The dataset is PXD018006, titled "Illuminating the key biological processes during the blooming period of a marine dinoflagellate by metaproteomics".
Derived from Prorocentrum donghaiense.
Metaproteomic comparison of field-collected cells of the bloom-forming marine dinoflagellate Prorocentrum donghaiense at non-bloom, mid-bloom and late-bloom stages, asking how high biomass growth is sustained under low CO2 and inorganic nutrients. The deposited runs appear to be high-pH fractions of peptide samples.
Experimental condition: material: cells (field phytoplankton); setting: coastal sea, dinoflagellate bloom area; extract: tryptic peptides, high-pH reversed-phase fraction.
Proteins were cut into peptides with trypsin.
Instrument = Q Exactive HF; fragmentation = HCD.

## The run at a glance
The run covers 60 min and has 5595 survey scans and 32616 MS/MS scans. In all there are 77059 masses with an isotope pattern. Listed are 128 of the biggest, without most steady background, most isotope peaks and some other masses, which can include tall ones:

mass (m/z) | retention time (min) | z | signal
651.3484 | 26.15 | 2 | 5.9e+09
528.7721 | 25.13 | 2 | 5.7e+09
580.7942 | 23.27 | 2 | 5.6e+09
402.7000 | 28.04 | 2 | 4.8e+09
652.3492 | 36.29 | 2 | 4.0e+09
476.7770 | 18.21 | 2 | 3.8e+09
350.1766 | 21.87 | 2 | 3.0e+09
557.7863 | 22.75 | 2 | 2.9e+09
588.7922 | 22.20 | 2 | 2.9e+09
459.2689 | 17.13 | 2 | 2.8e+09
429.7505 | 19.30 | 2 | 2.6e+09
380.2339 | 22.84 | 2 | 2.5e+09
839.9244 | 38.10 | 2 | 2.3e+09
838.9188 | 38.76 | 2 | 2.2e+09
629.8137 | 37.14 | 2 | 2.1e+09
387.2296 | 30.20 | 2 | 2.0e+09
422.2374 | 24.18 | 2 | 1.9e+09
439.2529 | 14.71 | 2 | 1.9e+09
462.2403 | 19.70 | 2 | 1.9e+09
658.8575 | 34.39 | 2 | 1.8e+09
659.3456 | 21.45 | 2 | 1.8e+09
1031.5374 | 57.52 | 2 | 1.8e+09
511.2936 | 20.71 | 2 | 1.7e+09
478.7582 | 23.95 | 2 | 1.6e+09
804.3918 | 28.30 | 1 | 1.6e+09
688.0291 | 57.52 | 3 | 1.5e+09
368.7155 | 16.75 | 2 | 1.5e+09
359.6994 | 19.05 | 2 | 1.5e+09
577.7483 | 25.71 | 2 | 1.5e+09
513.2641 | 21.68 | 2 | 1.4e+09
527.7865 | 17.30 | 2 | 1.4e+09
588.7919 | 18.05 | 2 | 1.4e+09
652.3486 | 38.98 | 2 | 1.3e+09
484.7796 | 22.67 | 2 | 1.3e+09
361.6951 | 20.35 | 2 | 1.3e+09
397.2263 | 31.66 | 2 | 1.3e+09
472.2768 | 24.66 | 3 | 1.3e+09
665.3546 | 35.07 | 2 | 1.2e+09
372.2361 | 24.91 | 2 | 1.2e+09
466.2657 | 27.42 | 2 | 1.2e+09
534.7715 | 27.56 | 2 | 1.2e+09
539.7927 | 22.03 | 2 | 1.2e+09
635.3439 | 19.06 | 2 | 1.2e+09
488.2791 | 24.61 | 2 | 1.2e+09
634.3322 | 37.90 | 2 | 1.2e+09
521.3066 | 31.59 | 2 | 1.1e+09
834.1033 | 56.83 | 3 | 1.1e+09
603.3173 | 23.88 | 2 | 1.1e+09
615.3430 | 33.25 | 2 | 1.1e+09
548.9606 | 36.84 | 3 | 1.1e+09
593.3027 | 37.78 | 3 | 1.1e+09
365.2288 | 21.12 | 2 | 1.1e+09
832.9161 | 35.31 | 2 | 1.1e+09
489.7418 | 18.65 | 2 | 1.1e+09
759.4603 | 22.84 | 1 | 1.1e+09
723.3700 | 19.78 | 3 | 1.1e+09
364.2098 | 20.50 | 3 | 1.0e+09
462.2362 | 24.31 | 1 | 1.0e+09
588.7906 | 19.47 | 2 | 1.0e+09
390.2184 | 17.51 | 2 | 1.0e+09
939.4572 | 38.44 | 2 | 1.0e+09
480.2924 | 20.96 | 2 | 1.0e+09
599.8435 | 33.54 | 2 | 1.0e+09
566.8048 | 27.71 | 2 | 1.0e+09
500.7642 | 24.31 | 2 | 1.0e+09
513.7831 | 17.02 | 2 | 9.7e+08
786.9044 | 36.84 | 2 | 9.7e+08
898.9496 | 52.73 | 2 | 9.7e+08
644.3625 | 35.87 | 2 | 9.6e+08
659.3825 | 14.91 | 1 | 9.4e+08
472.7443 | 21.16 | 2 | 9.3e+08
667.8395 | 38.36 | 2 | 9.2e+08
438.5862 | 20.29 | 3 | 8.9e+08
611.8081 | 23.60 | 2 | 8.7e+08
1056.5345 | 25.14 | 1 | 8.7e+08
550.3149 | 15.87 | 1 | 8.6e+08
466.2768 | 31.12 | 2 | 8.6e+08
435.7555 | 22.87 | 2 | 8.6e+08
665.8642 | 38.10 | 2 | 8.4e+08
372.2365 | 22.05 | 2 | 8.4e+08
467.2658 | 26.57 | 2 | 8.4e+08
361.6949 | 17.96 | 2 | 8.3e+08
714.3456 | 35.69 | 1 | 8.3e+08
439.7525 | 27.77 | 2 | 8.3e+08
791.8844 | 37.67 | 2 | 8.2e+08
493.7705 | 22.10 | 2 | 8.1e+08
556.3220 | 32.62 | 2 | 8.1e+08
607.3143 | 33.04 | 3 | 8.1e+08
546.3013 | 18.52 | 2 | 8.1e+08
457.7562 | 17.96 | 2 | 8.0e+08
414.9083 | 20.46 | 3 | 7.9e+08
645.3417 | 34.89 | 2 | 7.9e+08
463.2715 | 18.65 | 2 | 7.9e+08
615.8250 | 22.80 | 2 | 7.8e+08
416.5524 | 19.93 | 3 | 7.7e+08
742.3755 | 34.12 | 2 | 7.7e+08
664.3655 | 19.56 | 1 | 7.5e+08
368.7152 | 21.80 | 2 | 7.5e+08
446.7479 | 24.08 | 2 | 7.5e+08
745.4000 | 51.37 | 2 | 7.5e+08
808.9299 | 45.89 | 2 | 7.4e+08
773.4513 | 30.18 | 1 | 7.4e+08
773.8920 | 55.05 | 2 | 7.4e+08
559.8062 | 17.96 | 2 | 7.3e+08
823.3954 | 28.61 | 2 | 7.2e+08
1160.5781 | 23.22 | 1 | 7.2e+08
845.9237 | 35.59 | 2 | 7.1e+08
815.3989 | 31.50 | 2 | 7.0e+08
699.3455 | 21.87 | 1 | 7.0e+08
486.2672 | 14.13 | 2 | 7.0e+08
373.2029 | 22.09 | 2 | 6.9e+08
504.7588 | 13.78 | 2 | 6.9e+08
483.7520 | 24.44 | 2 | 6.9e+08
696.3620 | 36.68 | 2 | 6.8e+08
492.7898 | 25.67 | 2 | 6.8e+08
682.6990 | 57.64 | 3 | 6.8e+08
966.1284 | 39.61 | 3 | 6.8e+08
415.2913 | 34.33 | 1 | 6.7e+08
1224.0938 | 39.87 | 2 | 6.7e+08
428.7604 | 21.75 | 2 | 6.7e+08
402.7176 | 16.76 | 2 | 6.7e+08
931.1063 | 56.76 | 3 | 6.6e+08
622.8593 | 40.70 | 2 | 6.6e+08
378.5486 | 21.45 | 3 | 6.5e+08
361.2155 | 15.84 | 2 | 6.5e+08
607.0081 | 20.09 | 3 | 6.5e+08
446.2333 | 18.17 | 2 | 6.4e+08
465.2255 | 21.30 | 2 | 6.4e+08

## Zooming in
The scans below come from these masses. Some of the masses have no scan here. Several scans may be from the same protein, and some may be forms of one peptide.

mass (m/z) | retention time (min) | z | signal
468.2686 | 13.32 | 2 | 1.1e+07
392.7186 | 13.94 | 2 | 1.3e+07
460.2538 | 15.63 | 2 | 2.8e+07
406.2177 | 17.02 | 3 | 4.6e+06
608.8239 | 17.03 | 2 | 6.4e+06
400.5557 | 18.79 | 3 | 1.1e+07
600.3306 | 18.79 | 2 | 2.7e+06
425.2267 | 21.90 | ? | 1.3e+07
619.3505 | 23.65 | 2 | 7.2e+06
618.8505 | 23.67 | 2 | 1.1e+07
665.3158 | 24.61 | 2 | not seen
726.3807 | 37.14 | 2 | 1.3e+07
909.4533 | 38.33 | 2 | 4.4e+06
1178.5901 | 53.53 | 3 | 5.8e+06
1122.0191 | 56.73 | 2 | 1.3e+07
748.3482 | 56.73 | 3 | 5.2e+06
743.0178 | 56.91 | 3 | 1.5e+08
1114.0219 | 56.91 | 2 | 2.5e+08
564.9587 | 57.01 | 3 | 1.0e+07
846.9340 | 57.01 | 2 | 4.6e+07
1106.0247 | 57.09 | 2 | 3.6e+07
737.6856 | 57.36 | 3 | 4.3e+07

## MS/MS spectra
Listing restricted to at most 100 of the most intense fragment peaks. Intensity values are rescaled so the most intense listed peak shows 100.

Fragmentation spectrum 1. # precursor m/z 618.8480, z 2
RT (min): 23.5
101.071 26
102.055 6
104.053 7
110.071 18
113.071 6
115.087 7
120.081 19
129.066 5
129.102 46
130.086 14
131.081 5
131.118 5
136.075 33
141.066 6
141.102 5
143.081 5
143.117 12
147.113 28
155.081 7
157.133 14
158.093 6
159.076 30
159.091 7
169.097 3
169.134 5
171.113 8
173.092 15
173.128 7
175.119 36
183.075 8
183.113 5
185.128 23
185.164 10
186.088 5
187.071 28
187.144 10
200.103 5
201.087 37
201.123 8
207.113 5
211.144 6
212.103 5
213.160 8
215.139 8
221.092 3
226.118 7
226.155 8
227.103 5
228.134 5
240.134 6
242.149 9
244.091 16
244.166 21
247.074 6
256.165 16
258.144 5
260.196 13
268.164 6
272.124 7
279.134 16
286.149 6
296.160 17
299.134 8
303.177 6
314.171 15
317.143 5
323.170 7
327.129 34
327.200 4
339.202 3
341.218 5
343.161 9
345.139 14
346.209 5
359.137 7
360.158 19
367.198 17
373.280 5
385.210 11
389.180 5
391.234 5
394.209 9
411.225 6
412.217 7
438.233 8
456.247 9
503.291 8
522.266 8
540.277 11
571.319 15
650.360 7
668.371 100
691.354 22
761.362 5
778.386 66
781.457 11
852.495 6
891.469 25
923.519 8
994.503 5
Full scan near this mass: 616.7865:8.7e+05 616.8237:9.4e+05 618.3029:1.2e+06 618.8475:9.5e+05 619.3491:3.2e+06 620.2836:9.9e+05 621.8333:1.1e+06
Likeliest peptide: EALAALPPQAQK, very high, 99%
Source protein: PABC domain-containing protein (PCOR1329_LOCUS47589, A0ABN9UDC9, Prorocentrum cordatum)
Interpreted peaks:
668.371 → y_6
129.102 → y_1-H2O
201.087 → b_2
147.113 → y_1
101.071 → immonium Q
367.198 → b_4-H2O
296.160 → b_3-H2O
256.165 → internal ALA
173.092 → a_2
571.319 → y_5
314.171 → b_3
130.086 → y_1-NH3
385.210 → b_4
781.457 → y_7
456.247 → b_5
394.209 → internal PPQA
183.075 → b_2-H2O
438.233 → b_5-H2O
923.519 → y_9
522.266 → internal PPQAQ
323.170 → internal PPQ
102.055 → a_1
852.495 → y_8
258.144 → y_2-NH3
391.234 → y_7++
346.209 → y_3
327.200 → internal ALAA

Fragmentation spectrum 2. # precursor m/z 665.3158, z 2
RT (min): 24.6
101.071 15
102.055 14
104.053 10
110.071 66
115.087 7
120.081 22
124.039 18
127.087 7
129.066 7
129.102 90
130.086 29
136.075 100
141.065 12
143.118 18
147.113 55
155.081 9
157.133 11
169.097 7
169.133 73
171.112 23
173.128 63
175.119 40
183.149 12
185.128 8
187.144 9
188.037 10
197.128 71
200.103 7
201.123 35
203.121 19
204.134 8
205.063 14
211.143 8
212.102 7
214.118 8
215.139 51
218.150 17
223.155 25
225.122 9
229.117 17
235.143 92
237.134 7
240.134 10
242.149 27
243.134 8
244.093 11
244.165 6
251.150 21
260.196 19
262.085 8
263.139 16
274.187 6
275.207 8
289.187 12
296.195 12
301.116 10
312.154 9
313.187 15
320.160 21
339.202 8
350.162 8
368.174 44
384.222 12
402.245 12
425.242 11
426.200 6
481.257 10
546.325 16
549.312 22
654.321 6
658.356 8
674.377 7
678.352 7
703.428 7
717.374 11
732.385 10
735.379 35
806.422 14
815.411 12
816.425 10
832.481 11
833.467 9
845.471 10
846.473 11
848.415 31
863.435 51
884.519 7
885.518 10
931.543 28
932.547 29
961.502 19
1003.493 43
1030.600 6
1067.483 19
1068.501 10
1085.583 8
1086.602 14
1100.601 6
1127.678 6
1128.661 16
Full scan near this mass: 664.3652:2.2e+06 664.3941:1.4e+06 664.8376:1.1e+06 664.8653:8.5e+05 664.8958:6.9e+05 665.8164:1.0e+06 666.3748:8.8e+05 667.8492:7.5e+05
Likeliest peptide: YVGM[+15.9949]GAGEFGAVR, very high, 99%
Source protein: PH domain-containing protein (PCOR1329_LOCUS63556, A0ABN9W2W7, Prorocentrum cordatum)
Interpreted peaks:
136.075 → immonium Y
235.143 → a_2
863.435 → y_9
1003.493 → y_11-CH4SO
175.119 → y_1
735.379 → y_7
549.312 → y_5
120.081 → immonium F
320.160 → b_3
1067.483 → y_11
263.139 → b_2
102.055 → immonium E
806.422 → y_8
402.245 → y_4
717.374 → y_7-H2O
104.053 → immonium M
262.085 → internal GM[+15.9949]G
678.352 → y_6
274.187 → y_2

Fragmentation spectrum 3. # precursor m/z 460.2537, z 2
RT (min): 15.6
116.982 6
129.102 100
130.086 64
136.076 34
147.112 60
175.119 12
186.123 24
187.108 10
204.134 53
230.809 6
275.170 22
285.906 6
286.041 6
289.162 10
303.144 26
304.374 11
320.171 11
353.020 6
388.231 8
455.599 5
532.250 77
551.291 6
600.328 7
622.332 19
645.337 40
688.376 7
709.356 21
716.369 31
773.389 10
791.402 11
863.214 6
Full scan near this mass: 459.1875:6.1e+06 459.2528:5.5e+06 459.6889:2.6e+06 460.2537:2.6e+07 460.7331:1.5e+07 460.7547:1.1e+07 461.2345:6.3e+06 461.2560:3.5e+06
Likeliest peptide: YRPDIAGK, moderate, 80% or anything else, very low, 20%
Source protein: PABC domain-containing protein (PCOR1329_LOCUS47589, A0ABN9UDC9, Prorocentrum cordatum), if the peptide is right
Interpreted peaks:
129.102 → y_1-H2O
532.250 → b_4
130.086 → y_1-NH3
147.112 → y_1
204.134 → y_2
645.337 → b_5
136.076 → immonium Y
716.369 → b_6
303.144 → b_2-NH3
186.123 → y_2-H2O
275.170 → y_3
320.171 → b_2
773.389 → b_7
187.108 → y_2-NH3
688.376 → a_6
600.328 → y_6

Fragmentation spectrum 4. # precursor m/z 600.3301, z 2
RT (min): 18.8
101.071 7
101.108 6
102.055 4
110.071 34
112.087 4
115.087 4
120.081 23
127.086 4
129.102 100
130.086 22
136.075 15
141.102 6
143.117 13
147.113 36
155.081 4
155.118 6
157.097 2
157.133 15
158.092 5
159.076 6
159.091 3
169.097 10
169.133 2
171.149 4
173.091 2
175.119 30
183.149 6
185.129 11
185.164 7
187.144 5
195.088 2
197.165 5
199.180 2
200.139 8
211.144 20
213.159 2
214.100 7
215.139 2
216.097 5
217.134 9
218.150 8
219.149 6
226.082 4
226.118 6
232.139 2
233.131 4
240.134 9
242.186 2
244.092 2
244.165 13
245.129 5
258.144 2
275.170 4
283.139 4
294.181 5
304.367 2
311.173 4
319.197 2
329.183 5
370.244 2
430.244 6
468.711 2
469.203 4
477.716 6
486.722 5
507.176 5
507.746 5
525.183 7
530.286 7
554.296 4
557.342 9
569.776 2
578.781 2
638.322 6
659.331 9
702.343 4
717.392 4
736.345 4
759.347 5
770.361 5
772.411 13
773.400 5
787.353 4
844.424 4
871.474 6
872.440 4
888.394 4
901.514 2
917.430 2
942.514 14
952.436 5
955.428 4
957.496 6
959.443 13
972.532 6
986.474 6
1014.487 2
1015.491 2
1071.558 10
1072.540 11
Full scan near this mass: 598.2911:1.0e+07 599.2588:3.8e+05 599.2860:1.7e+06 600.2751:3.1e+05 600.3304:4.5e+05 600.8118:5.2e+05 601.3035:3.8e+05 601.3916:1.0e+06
Likeliest peptide: KEAVIEHFAR, very high, 99%
Source protein: Phosphonoacetaldehyde hydrolase (PCOR1329_LOCUS9757, A0ABN9Q8K8, Prorocentrum cordatum)
Interpreted peaks:
110.071 → immonium H
175.119 → y_1
120.081 → immonium F
942.514 → y_8
772.411 → y_6
1071.558 → y_9
659.331 → y_5
240.134 → b_2-H2O
530.286 → y_4
101.108 → a_1
871.474 → y_7
329.183 → b_3
158.092 → y_1-NH3
102.055 → immonium E
311.173 → b_3-H2O
112.087 → immonium R-NH3
258.144 → b_2

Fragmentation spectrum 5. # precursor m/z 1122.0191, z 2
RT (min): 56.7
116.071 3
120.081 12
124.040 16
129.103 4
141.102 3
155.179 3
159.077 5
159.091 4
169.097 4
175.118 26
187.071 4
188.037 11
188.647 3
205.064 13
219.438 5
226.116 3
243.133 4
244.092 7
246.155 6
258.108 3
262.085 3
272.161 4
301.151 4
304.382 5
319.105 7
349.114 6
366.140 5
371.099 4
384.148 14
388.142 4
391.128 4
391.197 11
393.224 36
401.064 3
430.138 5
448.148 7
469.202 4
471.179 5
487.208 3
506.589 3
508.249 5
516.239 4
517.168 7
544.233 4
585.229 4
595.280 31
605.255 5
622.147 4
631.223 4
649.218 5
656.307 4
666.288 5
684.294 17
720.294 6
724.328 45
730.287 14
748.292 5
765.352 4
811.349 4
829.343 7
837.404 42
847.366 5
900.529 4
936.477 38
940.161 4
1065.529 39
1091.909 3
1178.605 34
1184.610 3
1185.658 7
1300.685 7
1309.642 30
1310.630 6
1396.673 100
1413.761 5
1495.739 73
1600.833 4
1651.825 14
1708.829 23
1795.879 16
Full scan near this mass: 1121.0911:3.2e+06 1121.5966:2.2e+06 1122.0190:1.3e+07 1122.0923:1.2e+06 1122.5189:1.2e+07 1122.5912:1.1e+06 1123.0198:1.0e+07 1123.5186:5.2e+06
Likeliest peptide: GM[+15.9949]GGESGGVIGM[+15.9949]LEVIESDFAR, very high, 99%
Source protein: Uncharacterized protein (PCOR1329_LOCUS69069, A0ABN9WQA5, Prorocentrum cordatum)
Interpreted peaks:
1495.739 → y_13
724.328 → y_6
837.404 → y_7
1065.529 → y_9
936.477 → y_8
393.224 → y_3
1178.605 → y_10
595.280 → y_5
175.118 → y_1
1708.829 → y_16
684.294 → b_9-CH4SO
1795.879 → y_17
730.287 → b_9-H2O
1651.825 → y_15
384.148 → b_5-CH4SO
205.064 → b_2
120.081 → immonium F
319.105 → b_4
244.092 → internal GGE
448.148 → b_5
517.168 → b_6-H2O
720.294 → a_9
246.155 → y_2
508.249 → y_4
159.077 → internal GE-CO
748.292 → b_9
430.138 → b_5-H2O
471.179 → b_6-CH4SO
649.218 → b_8
391.128 → internal M[+15.9949]GGE
243.133 → internal LE
187.071 → internal GE
301.151 → internal SGGV
262.085 → b_3

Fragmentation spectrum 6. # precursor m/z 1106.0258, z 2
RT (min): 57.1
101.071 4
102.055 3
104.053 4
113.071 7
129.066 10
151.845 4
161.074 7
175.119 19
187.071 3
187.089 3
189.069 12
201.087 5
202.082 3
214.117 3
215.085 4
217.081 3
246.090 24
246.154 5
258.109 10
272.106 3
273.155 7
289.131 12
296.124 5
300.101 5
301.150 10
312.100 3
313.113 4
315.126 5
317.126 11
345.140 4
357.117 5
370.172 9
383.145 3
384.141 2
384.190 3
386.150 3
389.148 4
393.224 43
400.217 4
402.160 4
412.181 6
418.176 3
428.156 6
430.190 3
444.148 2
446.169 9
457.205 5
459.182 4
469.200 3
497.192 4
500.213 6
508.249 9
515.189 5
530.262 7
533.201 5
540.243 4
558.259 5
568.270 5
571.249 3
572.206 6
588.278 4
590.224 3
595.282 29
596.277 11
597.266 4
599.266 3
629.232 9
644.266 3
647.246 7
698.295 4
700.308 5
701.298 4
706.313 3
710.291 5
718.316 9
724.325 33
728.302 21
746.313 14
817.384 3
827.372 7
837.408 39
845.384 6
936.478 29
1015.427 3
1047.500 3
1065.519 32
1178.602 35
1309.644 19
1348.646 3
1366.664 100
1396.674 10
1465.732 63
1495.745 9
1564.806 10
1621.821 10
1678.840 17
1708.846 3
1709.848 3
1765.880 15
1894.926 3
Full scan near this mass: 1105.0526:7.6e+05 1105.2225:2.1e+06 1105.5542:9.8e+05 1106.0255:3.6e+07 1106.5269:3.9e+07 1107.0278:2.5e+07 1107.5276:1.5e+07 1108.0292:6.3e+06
Likeliest peptide: GMGGESGGIVGMLEVIESDFAR, moderate, 75% or anything else, very low, 25%
Interpreted peaks:
1366.664 → y_12
1465.732 → y_13
393.224 → y_3
837.408 → y_7
1178.602 → y_10
724.325 → y_6
1065.519 → y_9
936.478 → y_8
595.282 → y_5
246.090 → b_3
728.302 → b_9-H2O
1309.644 → y_11
175.119 → y_1
746.313 → b_9
189.069 → b_2
718.316 → a_9
508.249 → y_4
161.074 → a_2
827.372 → b_10-H2O
845.384 → b_10
246.154 → y_2
104.053 → immonium M
1047.500 → y_9-H2O
817.384 → a_10
706.313 → y_6-H2O
102.055 → immonium E
202.082 → internal SGG
1348.646 → y_12-H2O
187.071 → internal GE
217.081 → internal ES
1015.427 → b_12-H2O

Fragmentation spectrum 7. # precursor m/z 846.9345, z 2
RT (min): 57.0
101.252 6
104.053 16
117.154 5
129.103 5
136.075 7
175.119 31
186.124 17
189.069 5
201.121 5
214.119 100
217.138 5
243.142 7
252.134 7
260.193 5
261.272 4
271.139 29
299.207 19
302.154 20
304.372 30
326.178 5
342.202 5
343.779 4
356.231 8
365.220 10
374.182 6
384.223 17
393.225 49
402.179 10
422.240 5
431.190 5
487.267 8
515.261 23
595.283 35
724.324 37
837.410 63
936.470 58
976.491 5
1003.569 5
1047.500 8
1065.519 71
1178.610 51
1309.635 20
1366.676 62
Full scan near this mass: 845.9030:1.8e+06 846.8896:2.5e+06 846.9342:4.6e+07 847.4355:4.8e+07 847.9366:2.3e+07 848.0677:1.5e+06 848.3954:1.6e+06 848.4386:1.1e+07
Against scan 5, the neutral mass is about 550.17 Da lighter. Recurring here: scan 5's y_1, y_3, y_5, y_6, y_7, y_8, y_9 and y_10.
Likeliest peptide: GGVIGMLEVIESDFAR, very high, 99%
Source protein: Uncharacterized protein (PCOR1329_LOCUS69069, A0ABN9WQA5, Prorocentrum cordatum)
Interpreted peaks:
214.119 → b_3
1065.519 → y_9
837.410 → y_7
1366.676 → y_12
936.470 → y_8
1178.610 → y_10
393.225 → y_3
724.324 → y_6
595.283 → y_5
175.119 → y_1
515.261 → b_6
1309.635 → y_11
302.154 → internal IGM
186.124 → a_3
384.223 → b_5
104.053 → immonium M
1047.500 → y_9-H2O
487.267 → a_6
356.231 → a_5
189.069 → internal GM
342.202 → internal LEV

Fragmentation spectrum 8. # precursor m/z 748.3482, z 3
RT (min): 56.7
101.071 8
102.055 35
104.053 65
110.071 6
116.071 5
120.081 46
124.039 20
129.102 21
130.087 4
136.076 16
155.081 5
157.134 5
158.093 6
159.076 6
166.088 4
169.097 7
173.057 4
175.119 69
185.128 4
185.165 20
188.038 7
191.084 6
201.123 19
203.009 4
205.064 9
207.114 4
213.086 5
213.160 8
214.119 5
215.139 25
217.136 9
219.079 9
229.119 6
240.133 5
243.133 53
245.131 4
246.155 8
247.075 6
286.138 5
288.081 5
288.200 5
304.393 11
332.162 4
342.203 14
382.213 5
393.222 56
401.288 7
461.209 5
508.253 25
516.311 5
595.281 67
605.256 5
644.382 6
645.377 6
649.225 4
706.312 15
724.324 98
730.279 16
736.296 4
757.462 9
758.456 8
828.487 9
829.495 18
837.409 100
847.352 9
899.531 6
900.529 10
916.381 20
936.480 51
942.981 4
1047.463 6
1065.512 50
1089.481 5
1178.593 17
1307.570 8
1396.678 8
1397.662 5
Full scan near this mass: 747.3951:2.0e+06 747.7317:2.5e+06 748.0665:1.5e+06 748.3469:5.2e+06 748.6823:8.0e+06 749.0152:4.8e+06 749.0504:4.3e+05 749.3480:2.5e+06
Same neutral mass as scan 5, at another charge and at about the same time. Shared peaks include that scan's y_3, y_4, y_5, y_6, y_7, y_8, y_9 and y_10.
Likeliest peptide: GM[+15.9949]GGESGGVIGM[+15.9949]LEVIESDFAR, very high, 99%
Source protein: Uncharacterized protein (PCOR1329_LOCUS69069, A0ABN9WQA5, Prorocentrum cordatum)
Interpreted peaks:
837.409 → y_7
724.324 → y_6
175.119 → y_1
595.281 → y_5
104.053 → immonium M
393.222 → y_3
243.133 → internal LE
936.480 → y_8
1065.512 → y_9
120.081 → immonium F
102.055 → immonium E
508.253 → y_4
215.139 → internal LE-CO
185.165 → internal VI-CO
201.123 → internal EV-CO
1178.593 → y_10
730.279 → b_9-H2O
706.312 → y_6-H2O
342.203 → internal LEV
205.064 → b_2
246.155 → y_2
213.160 → internal VI
1307.570 → b_14
229.119 → internal EV
158.093 → y_1-NH3
214.119 → internal GGV
649.225 → b_8

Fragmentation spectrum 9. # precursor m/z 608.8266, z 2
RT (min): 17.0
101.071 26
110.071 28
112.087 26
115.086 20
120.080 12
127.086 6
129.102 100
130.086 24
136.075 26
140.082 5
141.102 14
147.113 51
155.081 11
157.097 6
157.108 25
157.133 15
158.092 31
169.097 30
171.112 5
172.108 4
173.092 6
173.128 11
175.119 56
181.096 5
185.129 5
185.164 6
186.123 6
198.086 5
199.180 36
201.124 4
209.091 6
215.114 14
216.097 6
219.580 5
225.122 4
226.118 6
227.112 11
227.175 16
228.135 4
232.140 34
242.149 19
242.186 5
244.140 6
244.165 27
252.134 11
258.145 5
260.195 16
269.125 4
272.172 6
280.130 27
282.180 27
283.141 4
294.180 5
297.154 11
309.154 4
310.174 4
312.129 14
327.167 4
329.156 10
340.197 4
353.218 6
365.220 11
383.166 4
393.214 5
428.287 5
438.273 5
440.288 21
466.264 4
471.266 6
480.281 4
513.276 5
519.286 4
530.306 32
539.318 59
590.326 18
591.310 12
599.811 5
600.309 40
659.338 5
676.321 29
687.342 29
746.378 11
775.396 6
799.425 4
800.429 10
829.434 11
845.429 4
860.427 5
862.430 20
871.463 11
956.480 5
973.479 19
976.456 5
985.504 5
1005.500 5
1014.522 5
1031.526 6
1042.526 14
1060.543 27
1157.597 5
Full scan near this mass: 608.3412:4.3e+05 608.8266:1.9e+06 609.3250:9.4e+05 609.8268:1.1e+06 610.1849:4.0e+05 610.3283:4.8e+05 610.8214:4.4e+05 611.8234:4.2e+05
Likeliest peptide: RSLNSEIANGR, high, 90%
Source protein: a variant or close relative of Uncharacterized protein (PCOR1329_LOCUS16203, A0ABN9QZ43, Prorocentrum cordatum)
Interpreted peaks:
175.119 → y_1
600.309 → precursor-NH3++
232.140 → y_2
530.306 → y_5
158.092 → y_1-NH3
687.342 → b_6
1060.543 → y_10
112.087 → immonium R-NH3
157.108 → y_1-H2O
215.114 → y_2-NH3
1042.526 → b_10
871.463 → b_8
746.378 → y_7
227.112 → b_2-NH3
329.156 → y_3-NH3
800.429 → b_7
471.266 → b_4
244.140 → b_2
956.480 → y_9-NH3
860.427 → y_8
659.338 → y_6
513.276 → y_5-NH3
599.811 → precursor-H2O++
985.504 → b_9
340.197 → b_3-NH3

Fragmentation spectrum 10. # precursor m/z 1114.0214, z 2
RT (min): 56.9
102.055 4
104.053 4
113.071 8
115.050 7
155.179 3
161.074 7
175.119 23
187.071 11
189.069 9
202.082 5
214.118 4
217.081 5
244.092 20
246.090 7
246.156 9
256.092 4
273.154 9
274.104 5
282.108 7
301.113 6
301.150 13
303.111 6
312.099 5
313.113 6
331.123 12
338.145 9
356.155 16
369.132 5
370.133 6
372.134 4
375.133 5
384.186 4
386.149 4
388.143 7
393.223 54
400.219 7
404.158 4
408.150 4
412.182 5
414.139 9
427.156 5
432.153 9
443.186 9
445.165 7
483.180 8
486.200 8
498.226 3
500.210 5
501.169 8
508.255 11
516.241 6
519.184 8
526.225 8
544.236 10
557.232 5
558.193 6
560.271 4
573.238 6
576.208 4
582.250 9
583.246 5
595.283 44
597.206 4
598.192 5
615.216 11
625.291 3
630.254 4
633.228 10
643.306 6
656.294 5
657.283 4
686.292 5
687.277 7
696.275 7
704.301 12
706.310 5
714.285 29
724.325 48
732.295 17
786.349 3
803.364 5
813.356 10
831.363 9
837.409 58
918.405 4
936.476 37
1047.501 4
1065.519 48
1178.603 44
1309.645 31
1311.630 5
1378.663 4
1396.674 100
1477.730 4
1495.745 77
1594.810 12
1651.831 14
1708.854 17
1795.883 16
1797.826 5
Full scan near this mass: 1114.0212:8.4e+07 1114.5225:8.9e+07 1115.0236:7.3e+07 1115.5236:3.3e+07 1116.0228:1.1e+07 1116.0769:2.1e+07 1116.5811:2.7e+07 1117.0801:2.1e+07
Against scan 8, the neutral mass is about 15.99 Da lighter. The peaks in common include scan 8's y_3, y_4, y_5, y_6, y_7, y_8, y_9 and y_10. Shifted by that mass: that scan's b_2 to 189.069, b_8 to 633.228.
Likeliest peptide: GMGGESGGVIGM[+15.9949]LEVIESDFAR, very high, 99%
Source protein: Uncharacterized protein (PCOR1329_LOCUS69069, A0ABN9WQA5, Prorocentrum cordatum)
Interpreted peaks:
1495.745 → y_13
837.409 → y_7
393.223 → y_3
724.325 → y_6
1065.519 → y_9
1178.603 → y_10
595.283 → y_5
936.476 → y_8
714.285 → b_9-H2O
175.119 → y_1
244.092 → internal GGE
1708.854 → y_16
732.295 → b_9
1795.883 → y_17
1651.831 → y_15
301.150 → internal SGGV
704.301 → a_9
331.123 → internal GGES
1594.810 → y_14
187.071 → internal GE
508.255 → y_4
615.216 → b_8-H2O
633.228 → b_8
189.069 → b_2
414.139 → b_5-H2O
246.156 → y_2
432.153 → b_5
519.184 → b_6
246.090 → b_3
161.074 → a_2
115.050 → internal GG
558.193 → b_7-H2O
303.111 → b_4
375.133 → internal MGGE
706.310 → y_6-H2O
202.082 → internal SGG
217.081 → internal ES
274.104 → internal GES
576.208 → b_7
104.053 → immonium M
1047.501 → y_9-H2O
1477.730 → y_13-H2O
214.118 → internal GGV
102.055 → immonium E
256.092 → internal GES-H2O
404.158 → a_5

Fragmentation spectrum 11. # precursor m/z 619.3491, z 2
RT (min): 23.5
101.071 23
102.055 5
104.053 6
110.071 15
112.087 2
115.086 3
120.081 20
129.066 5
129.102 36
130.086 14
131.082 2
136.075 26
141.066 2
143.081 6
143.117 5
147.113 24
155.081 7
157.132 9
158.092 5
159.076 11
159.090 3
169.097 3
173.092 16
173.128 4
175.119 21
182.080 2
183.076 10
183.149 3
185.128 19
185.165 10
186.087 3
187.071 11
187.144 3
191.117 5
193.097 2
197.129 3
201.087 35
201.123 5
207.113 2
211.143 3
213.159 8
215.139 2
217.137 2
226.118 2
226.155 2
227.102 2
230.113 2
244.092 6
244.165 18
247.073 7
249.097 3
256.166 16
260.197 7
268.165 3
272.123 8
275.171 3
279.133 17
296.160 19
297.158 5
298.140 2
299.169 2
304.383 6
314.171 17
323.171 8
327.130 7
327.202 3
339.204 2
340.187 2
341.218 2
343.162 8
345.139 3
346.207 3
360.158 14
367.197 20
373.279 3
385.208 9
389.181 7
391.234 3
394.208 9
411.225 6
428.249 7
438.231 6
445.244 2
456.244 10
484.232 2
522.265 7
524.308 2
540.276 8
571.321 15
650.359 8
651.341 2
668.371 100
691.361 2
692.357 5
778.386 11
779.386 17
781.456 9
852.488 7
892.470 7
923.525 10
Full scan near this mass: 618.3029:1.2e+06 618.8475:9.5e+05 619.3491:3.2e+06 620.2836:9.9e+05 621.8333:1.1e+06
Likeliest peptide: EALAALPPQAQK at M+1, very high, 99%
Source protein: PABC domain-containing protein (PCOR1329_LOCUS47589, A0ABN9UDC9, Prorocentrum cordatum)
Interpreted peaks:
668.371 → y_6
129.102 → y_1-H2O
201.087 → b_2
147.113 → y_1
101.071 → immonium Q
367.197 → b_4-H2O
296.160 → b_3-H2O
314.171 → b_3
173.092 → a_2
256.166 → internal ALA
571.321 → y_5
130.086 → y_1-NH3
456.244 → b_5
183.076 → b_2-H2O
923.525 → y_9
394.208 → internal PPQA
781.456 → y_7
385.208 → b_4
323.171 → internal PPQ
428.249 → a_5
852.488 → y_8
522.265 → internal PPQAQ
438.231 → b_5-H2O
297.158 → internal PQA
102.055 → a_1
391.234 → y_7++
346.207 → y_3
275.171 → y_2
327.202 → internal ALAA
651.341 → y_6-NH3

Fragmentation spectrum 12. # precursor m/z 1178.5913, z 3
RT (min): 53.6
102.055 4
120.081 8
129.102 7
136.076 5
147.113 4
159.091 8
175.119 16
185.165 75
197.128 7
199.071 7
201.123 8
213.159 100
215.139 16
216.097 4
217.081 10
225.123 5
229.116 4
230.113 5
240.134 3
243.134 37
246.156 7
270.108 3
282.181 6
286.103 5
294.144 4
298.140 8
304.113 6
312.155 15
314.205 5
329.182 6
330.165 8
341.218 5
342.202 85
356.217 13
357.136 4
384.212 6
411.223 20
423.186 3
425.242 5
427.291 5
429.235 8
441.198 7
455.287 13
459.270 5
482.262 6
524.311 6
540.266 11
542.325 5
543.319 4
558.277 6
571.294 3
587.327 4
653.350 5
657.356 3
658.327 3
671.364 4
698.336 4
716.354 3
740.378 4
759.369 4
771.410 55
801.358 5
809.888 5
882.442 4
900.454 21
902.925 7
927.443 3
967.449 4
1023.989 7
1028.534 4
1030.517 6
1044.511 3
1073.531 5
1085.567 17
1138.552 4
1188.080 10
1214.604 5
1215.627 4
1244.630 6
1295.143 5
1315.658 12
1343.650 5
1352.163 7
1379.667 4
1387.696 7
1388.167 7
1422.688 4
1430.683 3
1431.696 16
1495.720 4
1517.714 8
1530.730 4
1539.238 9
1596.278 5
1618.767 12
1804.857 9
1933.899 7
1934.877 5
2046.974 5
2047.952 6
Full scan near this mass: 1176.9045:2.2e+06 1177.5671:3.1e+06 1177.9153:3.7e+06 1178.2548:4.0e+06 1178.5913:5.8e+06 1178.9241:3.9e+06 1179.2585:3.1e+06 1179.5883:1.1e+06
Likeliest peptide: VLELSESANTLTQVLEWTSD[+14.0157]TEGKDVSQNVAR, very low, 10% or VLELSESANTLTQVLEWTSDTEGKD[+14.0157]VSQNVAR, very low, 10% or VLELSESANTLTQVLEWTSDTE[+14.0157]GKDVSQNVAR, very low, 5% or VLELSESANTLTQVLE[+14.0157]WTSDTEGKDVSQNVAR, very low, 5% or anything else, moderate, 70%
Source protein: Uncharacterized protein (PCOR1329_LOCUS41158, A0ABN9TPU9, Prorocentrum cordatum), if the peptide is right
Interpreted peaks, assuming the first:
213.159 → b_2
342.202 → b_3
185.165 → a_2
175.119 → y_1
312.155 → internal ELS-H2O
356.217 → internal LEL
455.287 → b_4
330.165 → internal ELS
159.091 → immonium W
246.156 → y_2
524.311 → b_5-H2O
329.182 → internal NTL
304.113 → internal SES
459.270 → y_4
427.291 → a_4
314.205 → a_3
653.350 → b_6-H2O
542.325 → b_5
341.218 → internal QVL
286.103 → internal SES-H2O
102.055 → immonium E
671.364 → b_6
740.378 → b_7-H2O
1138.552 → y_20++
587.327 → y_5
1379.667 → y_25-H2O++
1430.683 → b_26++
1044.511 → b_10

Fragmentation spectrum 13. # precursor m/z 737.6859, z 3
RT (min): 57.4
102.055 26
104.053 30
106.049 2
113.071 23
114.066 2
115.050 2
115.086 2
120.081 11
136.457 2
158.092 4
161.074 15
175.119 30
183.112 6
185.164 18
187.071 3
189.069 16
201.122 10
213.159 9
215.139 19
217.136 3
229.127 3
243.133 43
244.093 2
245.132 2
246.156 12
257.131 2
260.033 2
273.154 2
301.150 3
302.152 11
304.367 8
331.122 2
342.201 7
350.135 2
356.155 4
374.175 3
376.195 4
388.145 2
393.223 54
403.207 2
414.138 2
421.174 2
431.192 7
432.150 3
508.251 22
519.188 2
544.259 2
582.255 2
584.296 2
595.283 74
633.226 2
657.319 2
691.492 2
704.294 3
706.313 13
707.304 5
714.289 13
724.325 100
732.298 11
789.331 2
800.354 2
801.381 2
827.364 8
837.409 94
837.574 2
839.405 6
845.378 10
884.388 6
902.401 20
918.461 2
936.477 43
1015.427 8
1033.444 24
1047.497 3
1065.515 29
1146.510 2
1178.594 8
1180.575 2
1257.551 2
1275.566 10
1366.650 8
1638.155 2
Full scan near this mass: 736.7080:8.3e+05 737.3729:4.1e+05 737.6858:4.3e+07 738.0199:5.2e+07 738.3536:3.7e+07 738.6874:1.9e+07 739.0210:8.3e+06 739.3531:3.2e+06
Compared with scan 10, this peptide measures about 15.99 Da lighter. Recurring here: scan 10's y_3, y_4, y_5, y_6, y_7, y_8, y_9 and y_10.
Likeliest peptide: GMGGESGGVIGMLEVIESDFAR, very high, 99%
Source protein: Uncharacterized protein (PCOR1329_LOCUS69069, A0ABN9WQA5, Prorocentrum cordatum)
Interpreted peaks:
724.325 → y_6
837.409 → y_7
595.283 → y_5
393.223 → y_3
936.477 → y_8
243.133 → internal LE
175.119 → y_1
104.053 → immonium M
1065.515 → y_9
102.055 → immonium E
1033.444 → b_12
508.251 → y_4
902.401 → b_11
215.139 → internal LE-CO
185.164 → internal VI-CO
189.069 → b_2
161.074 → a_2
714.289 → b_9-H2O
706.313 → y_6-H2O
246.156 → y_2
302.152 → internal IGM
732.298 → b_9
120.081 → immonium F
845.378 → b_10
1275.566 → b_14
213.159 → internal VI
1178.594 → y_10
1366.650 → y_12
1015.427 → b_12-H2O
827.364 → b_10-H2O
342.201 → internal LEV
431.192 → internal GMLE
884.388 → b_11-H2O
707.304 → y_6-NH3
158.092 → y_1-NH3
376.195 → y_3-NH3
301.150 → internal SGGV
374.175 → internal MLE
217.136 → internal ML-CO
187.071 → internal GE
229.127 → y_2-NH3
1047.497 → y_9-H2O
432.150 → b_5
244.093 → internal GGE
519.188 → b_6
245.132 → internal ML
331.122 → internal GGES
350.135 → internal SDF
421.174 → internal SDFA
115.050 → internal GG
918.461 → y_8-H2O
1257.551 → b_14-H2O
414.138 → b_5-H2O
633.226 → b_8

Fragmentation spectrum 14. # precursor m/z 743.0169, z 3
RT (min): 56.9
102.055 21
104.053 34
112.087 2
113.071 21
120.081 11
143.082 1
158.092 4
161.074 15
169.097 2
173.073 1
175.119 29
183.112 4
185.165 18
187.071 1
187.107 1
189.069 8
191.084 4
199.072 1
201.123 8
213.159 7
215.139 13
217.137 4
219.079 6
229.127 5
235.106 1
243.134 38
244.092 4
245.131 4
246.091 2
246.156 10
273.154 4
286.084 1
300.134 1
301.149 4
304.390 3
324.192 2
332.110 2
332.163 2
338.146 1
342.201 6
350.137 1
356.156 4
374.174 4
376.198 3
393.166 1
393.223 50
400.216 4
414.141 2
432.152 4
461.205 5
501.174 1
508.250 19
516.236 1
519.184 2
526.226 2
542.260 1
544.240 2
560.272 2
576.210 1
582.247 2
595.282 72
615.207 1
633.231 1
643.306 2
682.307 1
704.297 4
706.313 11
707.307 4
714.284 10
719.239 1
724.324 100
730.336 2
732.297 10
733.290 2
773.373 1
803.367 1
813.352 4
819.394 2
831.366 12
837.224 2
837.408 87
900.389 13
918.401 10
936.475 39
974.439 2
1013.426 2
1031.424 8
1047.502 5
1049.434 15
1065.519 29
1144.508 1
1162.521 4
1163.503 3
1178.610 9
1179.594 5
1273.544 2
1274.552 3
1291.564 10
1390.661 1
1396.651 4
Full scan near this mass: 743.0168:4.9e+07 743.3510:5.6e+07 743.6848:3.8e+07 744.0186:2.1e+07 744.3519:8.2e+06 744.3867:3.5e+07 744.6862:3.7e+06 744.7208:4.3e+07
The same neutral mass as scan 10, in a different charge state and at about the same time. Shared peaks include scan 10's y_3, y_4, y_5, y_6, y_7, y_8, y_9 and y_10.
Likeliest peptide: GMGGESGGVIGM[+15.9949]LEVIESDFAR, very high, 99%
Source protein: Uncharacterized protein (PCOR1329_LOCUS69069, A0ABN9WQA5, Prorocentrum cordatum)
Interpreted peaks:
724.324 → y_6
837.408 → y_7
595.282 → y_5
393.223 → y_3
936.475 → y_8
243.134 → internal LE
104.053 → immonium M
1065.519 → y_9
175.119 → y_1
102.055 → immonium E
508.250 → y_4
185.165 → internal VI-CO
1049.434 → b_12
161.074 → a_2
215.139 → internal LE-CO
706.313 → y_6-H2O
120.081 → immonium F
246.156 → y_2
732.297 → b_9
714.284 → b_9-H2O
1291.564 → b_14
1178.610 → y_10
1031.424 → b_12-H2O
189.069 → b_2
213.159 → internal VI
342.201 → internal LEV
1047.502 → y_9-H2O
229.127 → y_2-NH3
244.092 → internal GGE
301.149 → internal SGGV
158.092 → y_1-NH3
1162.521 → b_13
432.152 → b_5
704.297 → a_9
376.198 → y_3-NH3
519.184 → b_6
1273.544 → b_14-H2O
246.091 → b_3
819.394 → y_7-H2O
332.110 → internal ESD
112.087 → immonium R-NH3
414.141 → b_5-H2O
324.192 → internal LEV-H2O
350.137 → internal SDF
633.231 → b_8
576.210 → b_7
187.071 → internal GE
1144.508 → b_13-H2O
501.174 → b_6-H2O

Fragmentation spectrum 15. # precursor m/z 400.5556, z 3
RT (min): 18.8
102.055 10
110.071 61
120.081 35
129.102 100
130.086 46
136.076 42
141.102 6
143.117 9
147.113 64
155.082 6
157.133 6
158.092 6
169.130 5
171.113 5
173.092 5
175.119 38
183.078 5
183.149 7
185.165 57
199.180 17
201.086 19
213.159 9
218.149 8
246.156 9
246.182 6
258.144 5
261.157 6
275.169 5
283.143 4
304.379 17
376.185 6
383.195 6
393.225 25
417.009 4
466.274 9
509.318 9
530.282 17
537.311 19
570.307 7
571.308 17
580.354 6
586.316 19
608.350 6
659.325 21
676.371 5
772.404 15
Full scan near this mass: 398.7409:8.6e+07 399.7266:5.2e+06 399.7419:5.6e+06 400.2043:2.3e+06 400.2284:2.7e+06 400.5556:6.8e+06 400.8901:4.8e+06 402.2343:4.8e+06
Same neutral mass as scan 4, in a different charge state and at about the same time. Recurring here: scan 4's b_2, y_1, y_4, y_5 and y_6.
Likeliest peptide: KEAVIEHFAR, very high, 99%
Source protein: Phosphonoacetaldehyde hydrolase (PCOR1329_LOCUS9757, A0ABN9Q8K8, Prorocentrum cordatum)
Interpreted peaks:
110.071 → immonium H
175.119 → y_1
120.081 → immonium F
393.225 → y_3
659.325 → y_5
530.282 → y_4
772.404 → y_6
102.055 → immonium E
246.156 → y_2
158.092 → y_1-NH3
258.144 → b_2

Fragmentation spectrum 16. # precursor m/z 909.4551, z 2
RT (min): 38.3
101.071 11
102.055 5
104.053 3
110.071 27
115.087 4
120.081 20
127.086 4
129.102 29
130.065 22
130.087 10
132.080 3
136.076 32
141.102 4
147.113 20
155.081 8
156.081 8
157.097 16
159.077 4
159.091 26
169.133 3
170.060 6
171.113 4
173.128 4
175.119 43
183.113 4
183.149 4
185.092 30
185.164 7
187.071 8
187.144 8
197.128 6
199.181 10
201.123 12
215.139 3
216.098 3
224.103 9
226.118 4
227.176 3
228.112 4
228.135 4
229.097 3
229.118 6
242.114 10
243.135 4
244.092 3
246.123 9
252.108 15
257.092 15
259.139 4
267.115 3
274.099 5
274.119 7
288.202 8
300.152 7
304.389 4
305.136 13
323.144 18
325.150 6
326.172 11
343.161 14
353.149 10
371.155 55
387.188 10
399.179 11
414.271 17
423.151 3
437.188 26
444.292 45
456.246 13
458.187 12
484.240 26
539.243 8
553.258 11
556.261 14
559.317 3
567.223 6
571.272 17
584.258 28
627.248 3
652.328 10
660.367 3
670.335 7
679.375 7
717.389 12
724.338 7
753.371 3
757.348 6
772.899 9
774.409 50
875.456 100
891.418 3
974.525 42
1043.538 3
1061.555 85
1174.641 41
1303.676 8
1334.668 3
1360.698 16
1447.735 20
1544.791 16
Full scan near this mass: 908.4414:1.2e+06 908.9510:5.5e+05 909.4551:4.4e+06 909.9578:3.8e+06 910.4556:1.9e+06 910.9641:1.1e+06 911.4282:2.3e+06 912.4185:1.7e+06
Likeliest peptide: WSPSGELSVTGGTDGVLR, very high, 99%
Source protein: Uncharacterized protein (PCOR1329_LOCUS41158, A0ABN9TPU9, Prorocentrum cordatum)
Interpreted peaks:
875.456 → y_9
1061.555 → y_11
371.155 → internal PSGE
774.409 → y_8
444.292 → y_4
175.119 → y_1
974.525 → y_10
1174.641 → y_12
185.092 → internal SP
129.102 → internal GV-CO
484.240 → internal PSGEL
159.091 → immonium W
1447.735 → y_15
571.272 → internal PSGELS
157.097 → internal GV
1360.698 → y_14
1544.791 → y_16
201.123 → internal LS
717.389 → y_7
242.114 → internal PSG
387.188 → internal SGEL
246.123 → a_2
772.899 → y_16++
224.103 → internal PSG-H2O
187.071 → internal GE
288.202 → y_2
1303.676 → y_13
274.119 → b_2
300.152 → internal GEL
757.348 → b_7
102.055 → immonium E
183.113 → internal LS-H2O
159.077 → internal TG
173.128 → internal LS-CO
243.135 → internal EL
216.098 → internal TGG
215.139 → internal EL-CO
559.317 → y_5
1043.538 → y_11-H2O
660.367 → y_6

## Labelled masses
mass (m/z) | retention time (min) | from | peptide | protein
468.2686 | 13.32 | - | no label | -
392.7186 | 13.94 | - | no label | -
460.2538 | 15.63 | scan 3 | YRPDIAGK (uncertain) | PABC domain-containing protein (A0ABN9UDC9), if the peptide is right
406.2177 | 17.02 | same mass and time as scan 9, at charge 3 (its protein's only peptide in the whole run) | RSLNSEIANGR | a variant or close relative of Uncharacterized protein (A0ABN9QZ43) (rests on one peptide)
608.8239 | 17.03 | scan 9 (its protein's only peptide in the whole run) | RSLNSEIANGR | a variant or close relative of Uncharacterized protein (A0ABN9QZ43) (rests on one peptide)
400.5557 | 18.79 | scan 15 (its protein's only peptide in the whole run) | KEAVIEHFAR | Phosphonoacetaldehyde hydrolase (A0ABN9Q8K8) (rests on one peptide)
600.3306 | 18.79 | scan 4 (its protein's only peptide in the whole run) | KEAVIEHFAR | Phosphonoacetaldehyde hydrolase (A0ABN9Q8K8) (rests on one peptide)
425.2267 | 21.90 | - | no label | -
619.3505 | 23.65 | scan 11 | EALAALPPQAQK at M+1 | PABC domain-containing protein (A0ABN9UDC9)
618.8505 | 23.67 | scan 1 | EALAALPPQAQK | PABC domain-containing protein (A0ABN9UDC9)
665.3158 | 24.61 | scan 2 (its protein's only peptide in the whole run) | YVGM[+15.9949]GAGEFGAVR | PH domain-containing protein (A0ABN9W2W7) (rests on one peptide)
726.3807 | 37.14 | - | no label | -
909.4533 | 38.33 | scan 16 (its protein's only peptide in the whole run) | WSPSGELSVTGGTDGVLR | Uncharacterized protein (A0ABN9TPU9) (rests on one peptide)
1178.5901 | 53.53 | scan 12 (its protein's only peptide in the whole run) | VLELSESANTLTQVLEWTSD[+14.0157]TEGKDVSQNVAR (only a guess) | Uncharacterized protein (A0ABN9TPU9), if the peptide is right (rests on one peptide)
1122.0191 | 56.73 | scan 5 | GM[+15.9949]GGESGGVIGM[+15.9949]LEVIESDFAR | Uncharacterized protein (A0ABN9WQA5)
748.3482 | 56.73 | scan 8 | GM[+15.9949]GGESGGVIGM[+15.9949]LEVIESDFAR | Uncharacterized protein (A0ABN9WQA5)
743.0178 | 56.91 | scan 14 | GMGGESGGVIGM[+15.9949]LEVIESDFAR | Uncharacterized protein (A0ABN9WQA5)
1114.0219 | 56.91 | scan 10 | GMGGESGGVIGM[+15.9949]LEVIESDFAR | Uncharacterized protein (A0ABN9WQA5)
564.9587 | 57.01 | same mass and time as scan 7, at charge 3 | GGVIGMLEVIESDFAR | Uncharacterized protein (A0ABN9WQA5)
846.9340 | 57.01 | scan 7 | GGVIGMLEVIESDFAR | Uncharacterized protein (A0ABN9WQA5)
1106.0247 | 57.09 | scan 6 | GMGGESGGIVGMLEVIESDFAR (uncertain) | -
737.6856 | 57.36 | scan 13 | GMGGESGGVIGMLEVIESDFAR | Uncharacterized protein (A0ABN9WQA5)

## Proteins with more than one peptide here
- Scans 5, 7, 8, 10, 13 and 14: 2 peptides of Uncharacterized protein (PCOR1329_LOCUS69069, A0ABN9WQA5, Prorocentrum cordatum). These scans cover residues 567-588 of its 699 residues.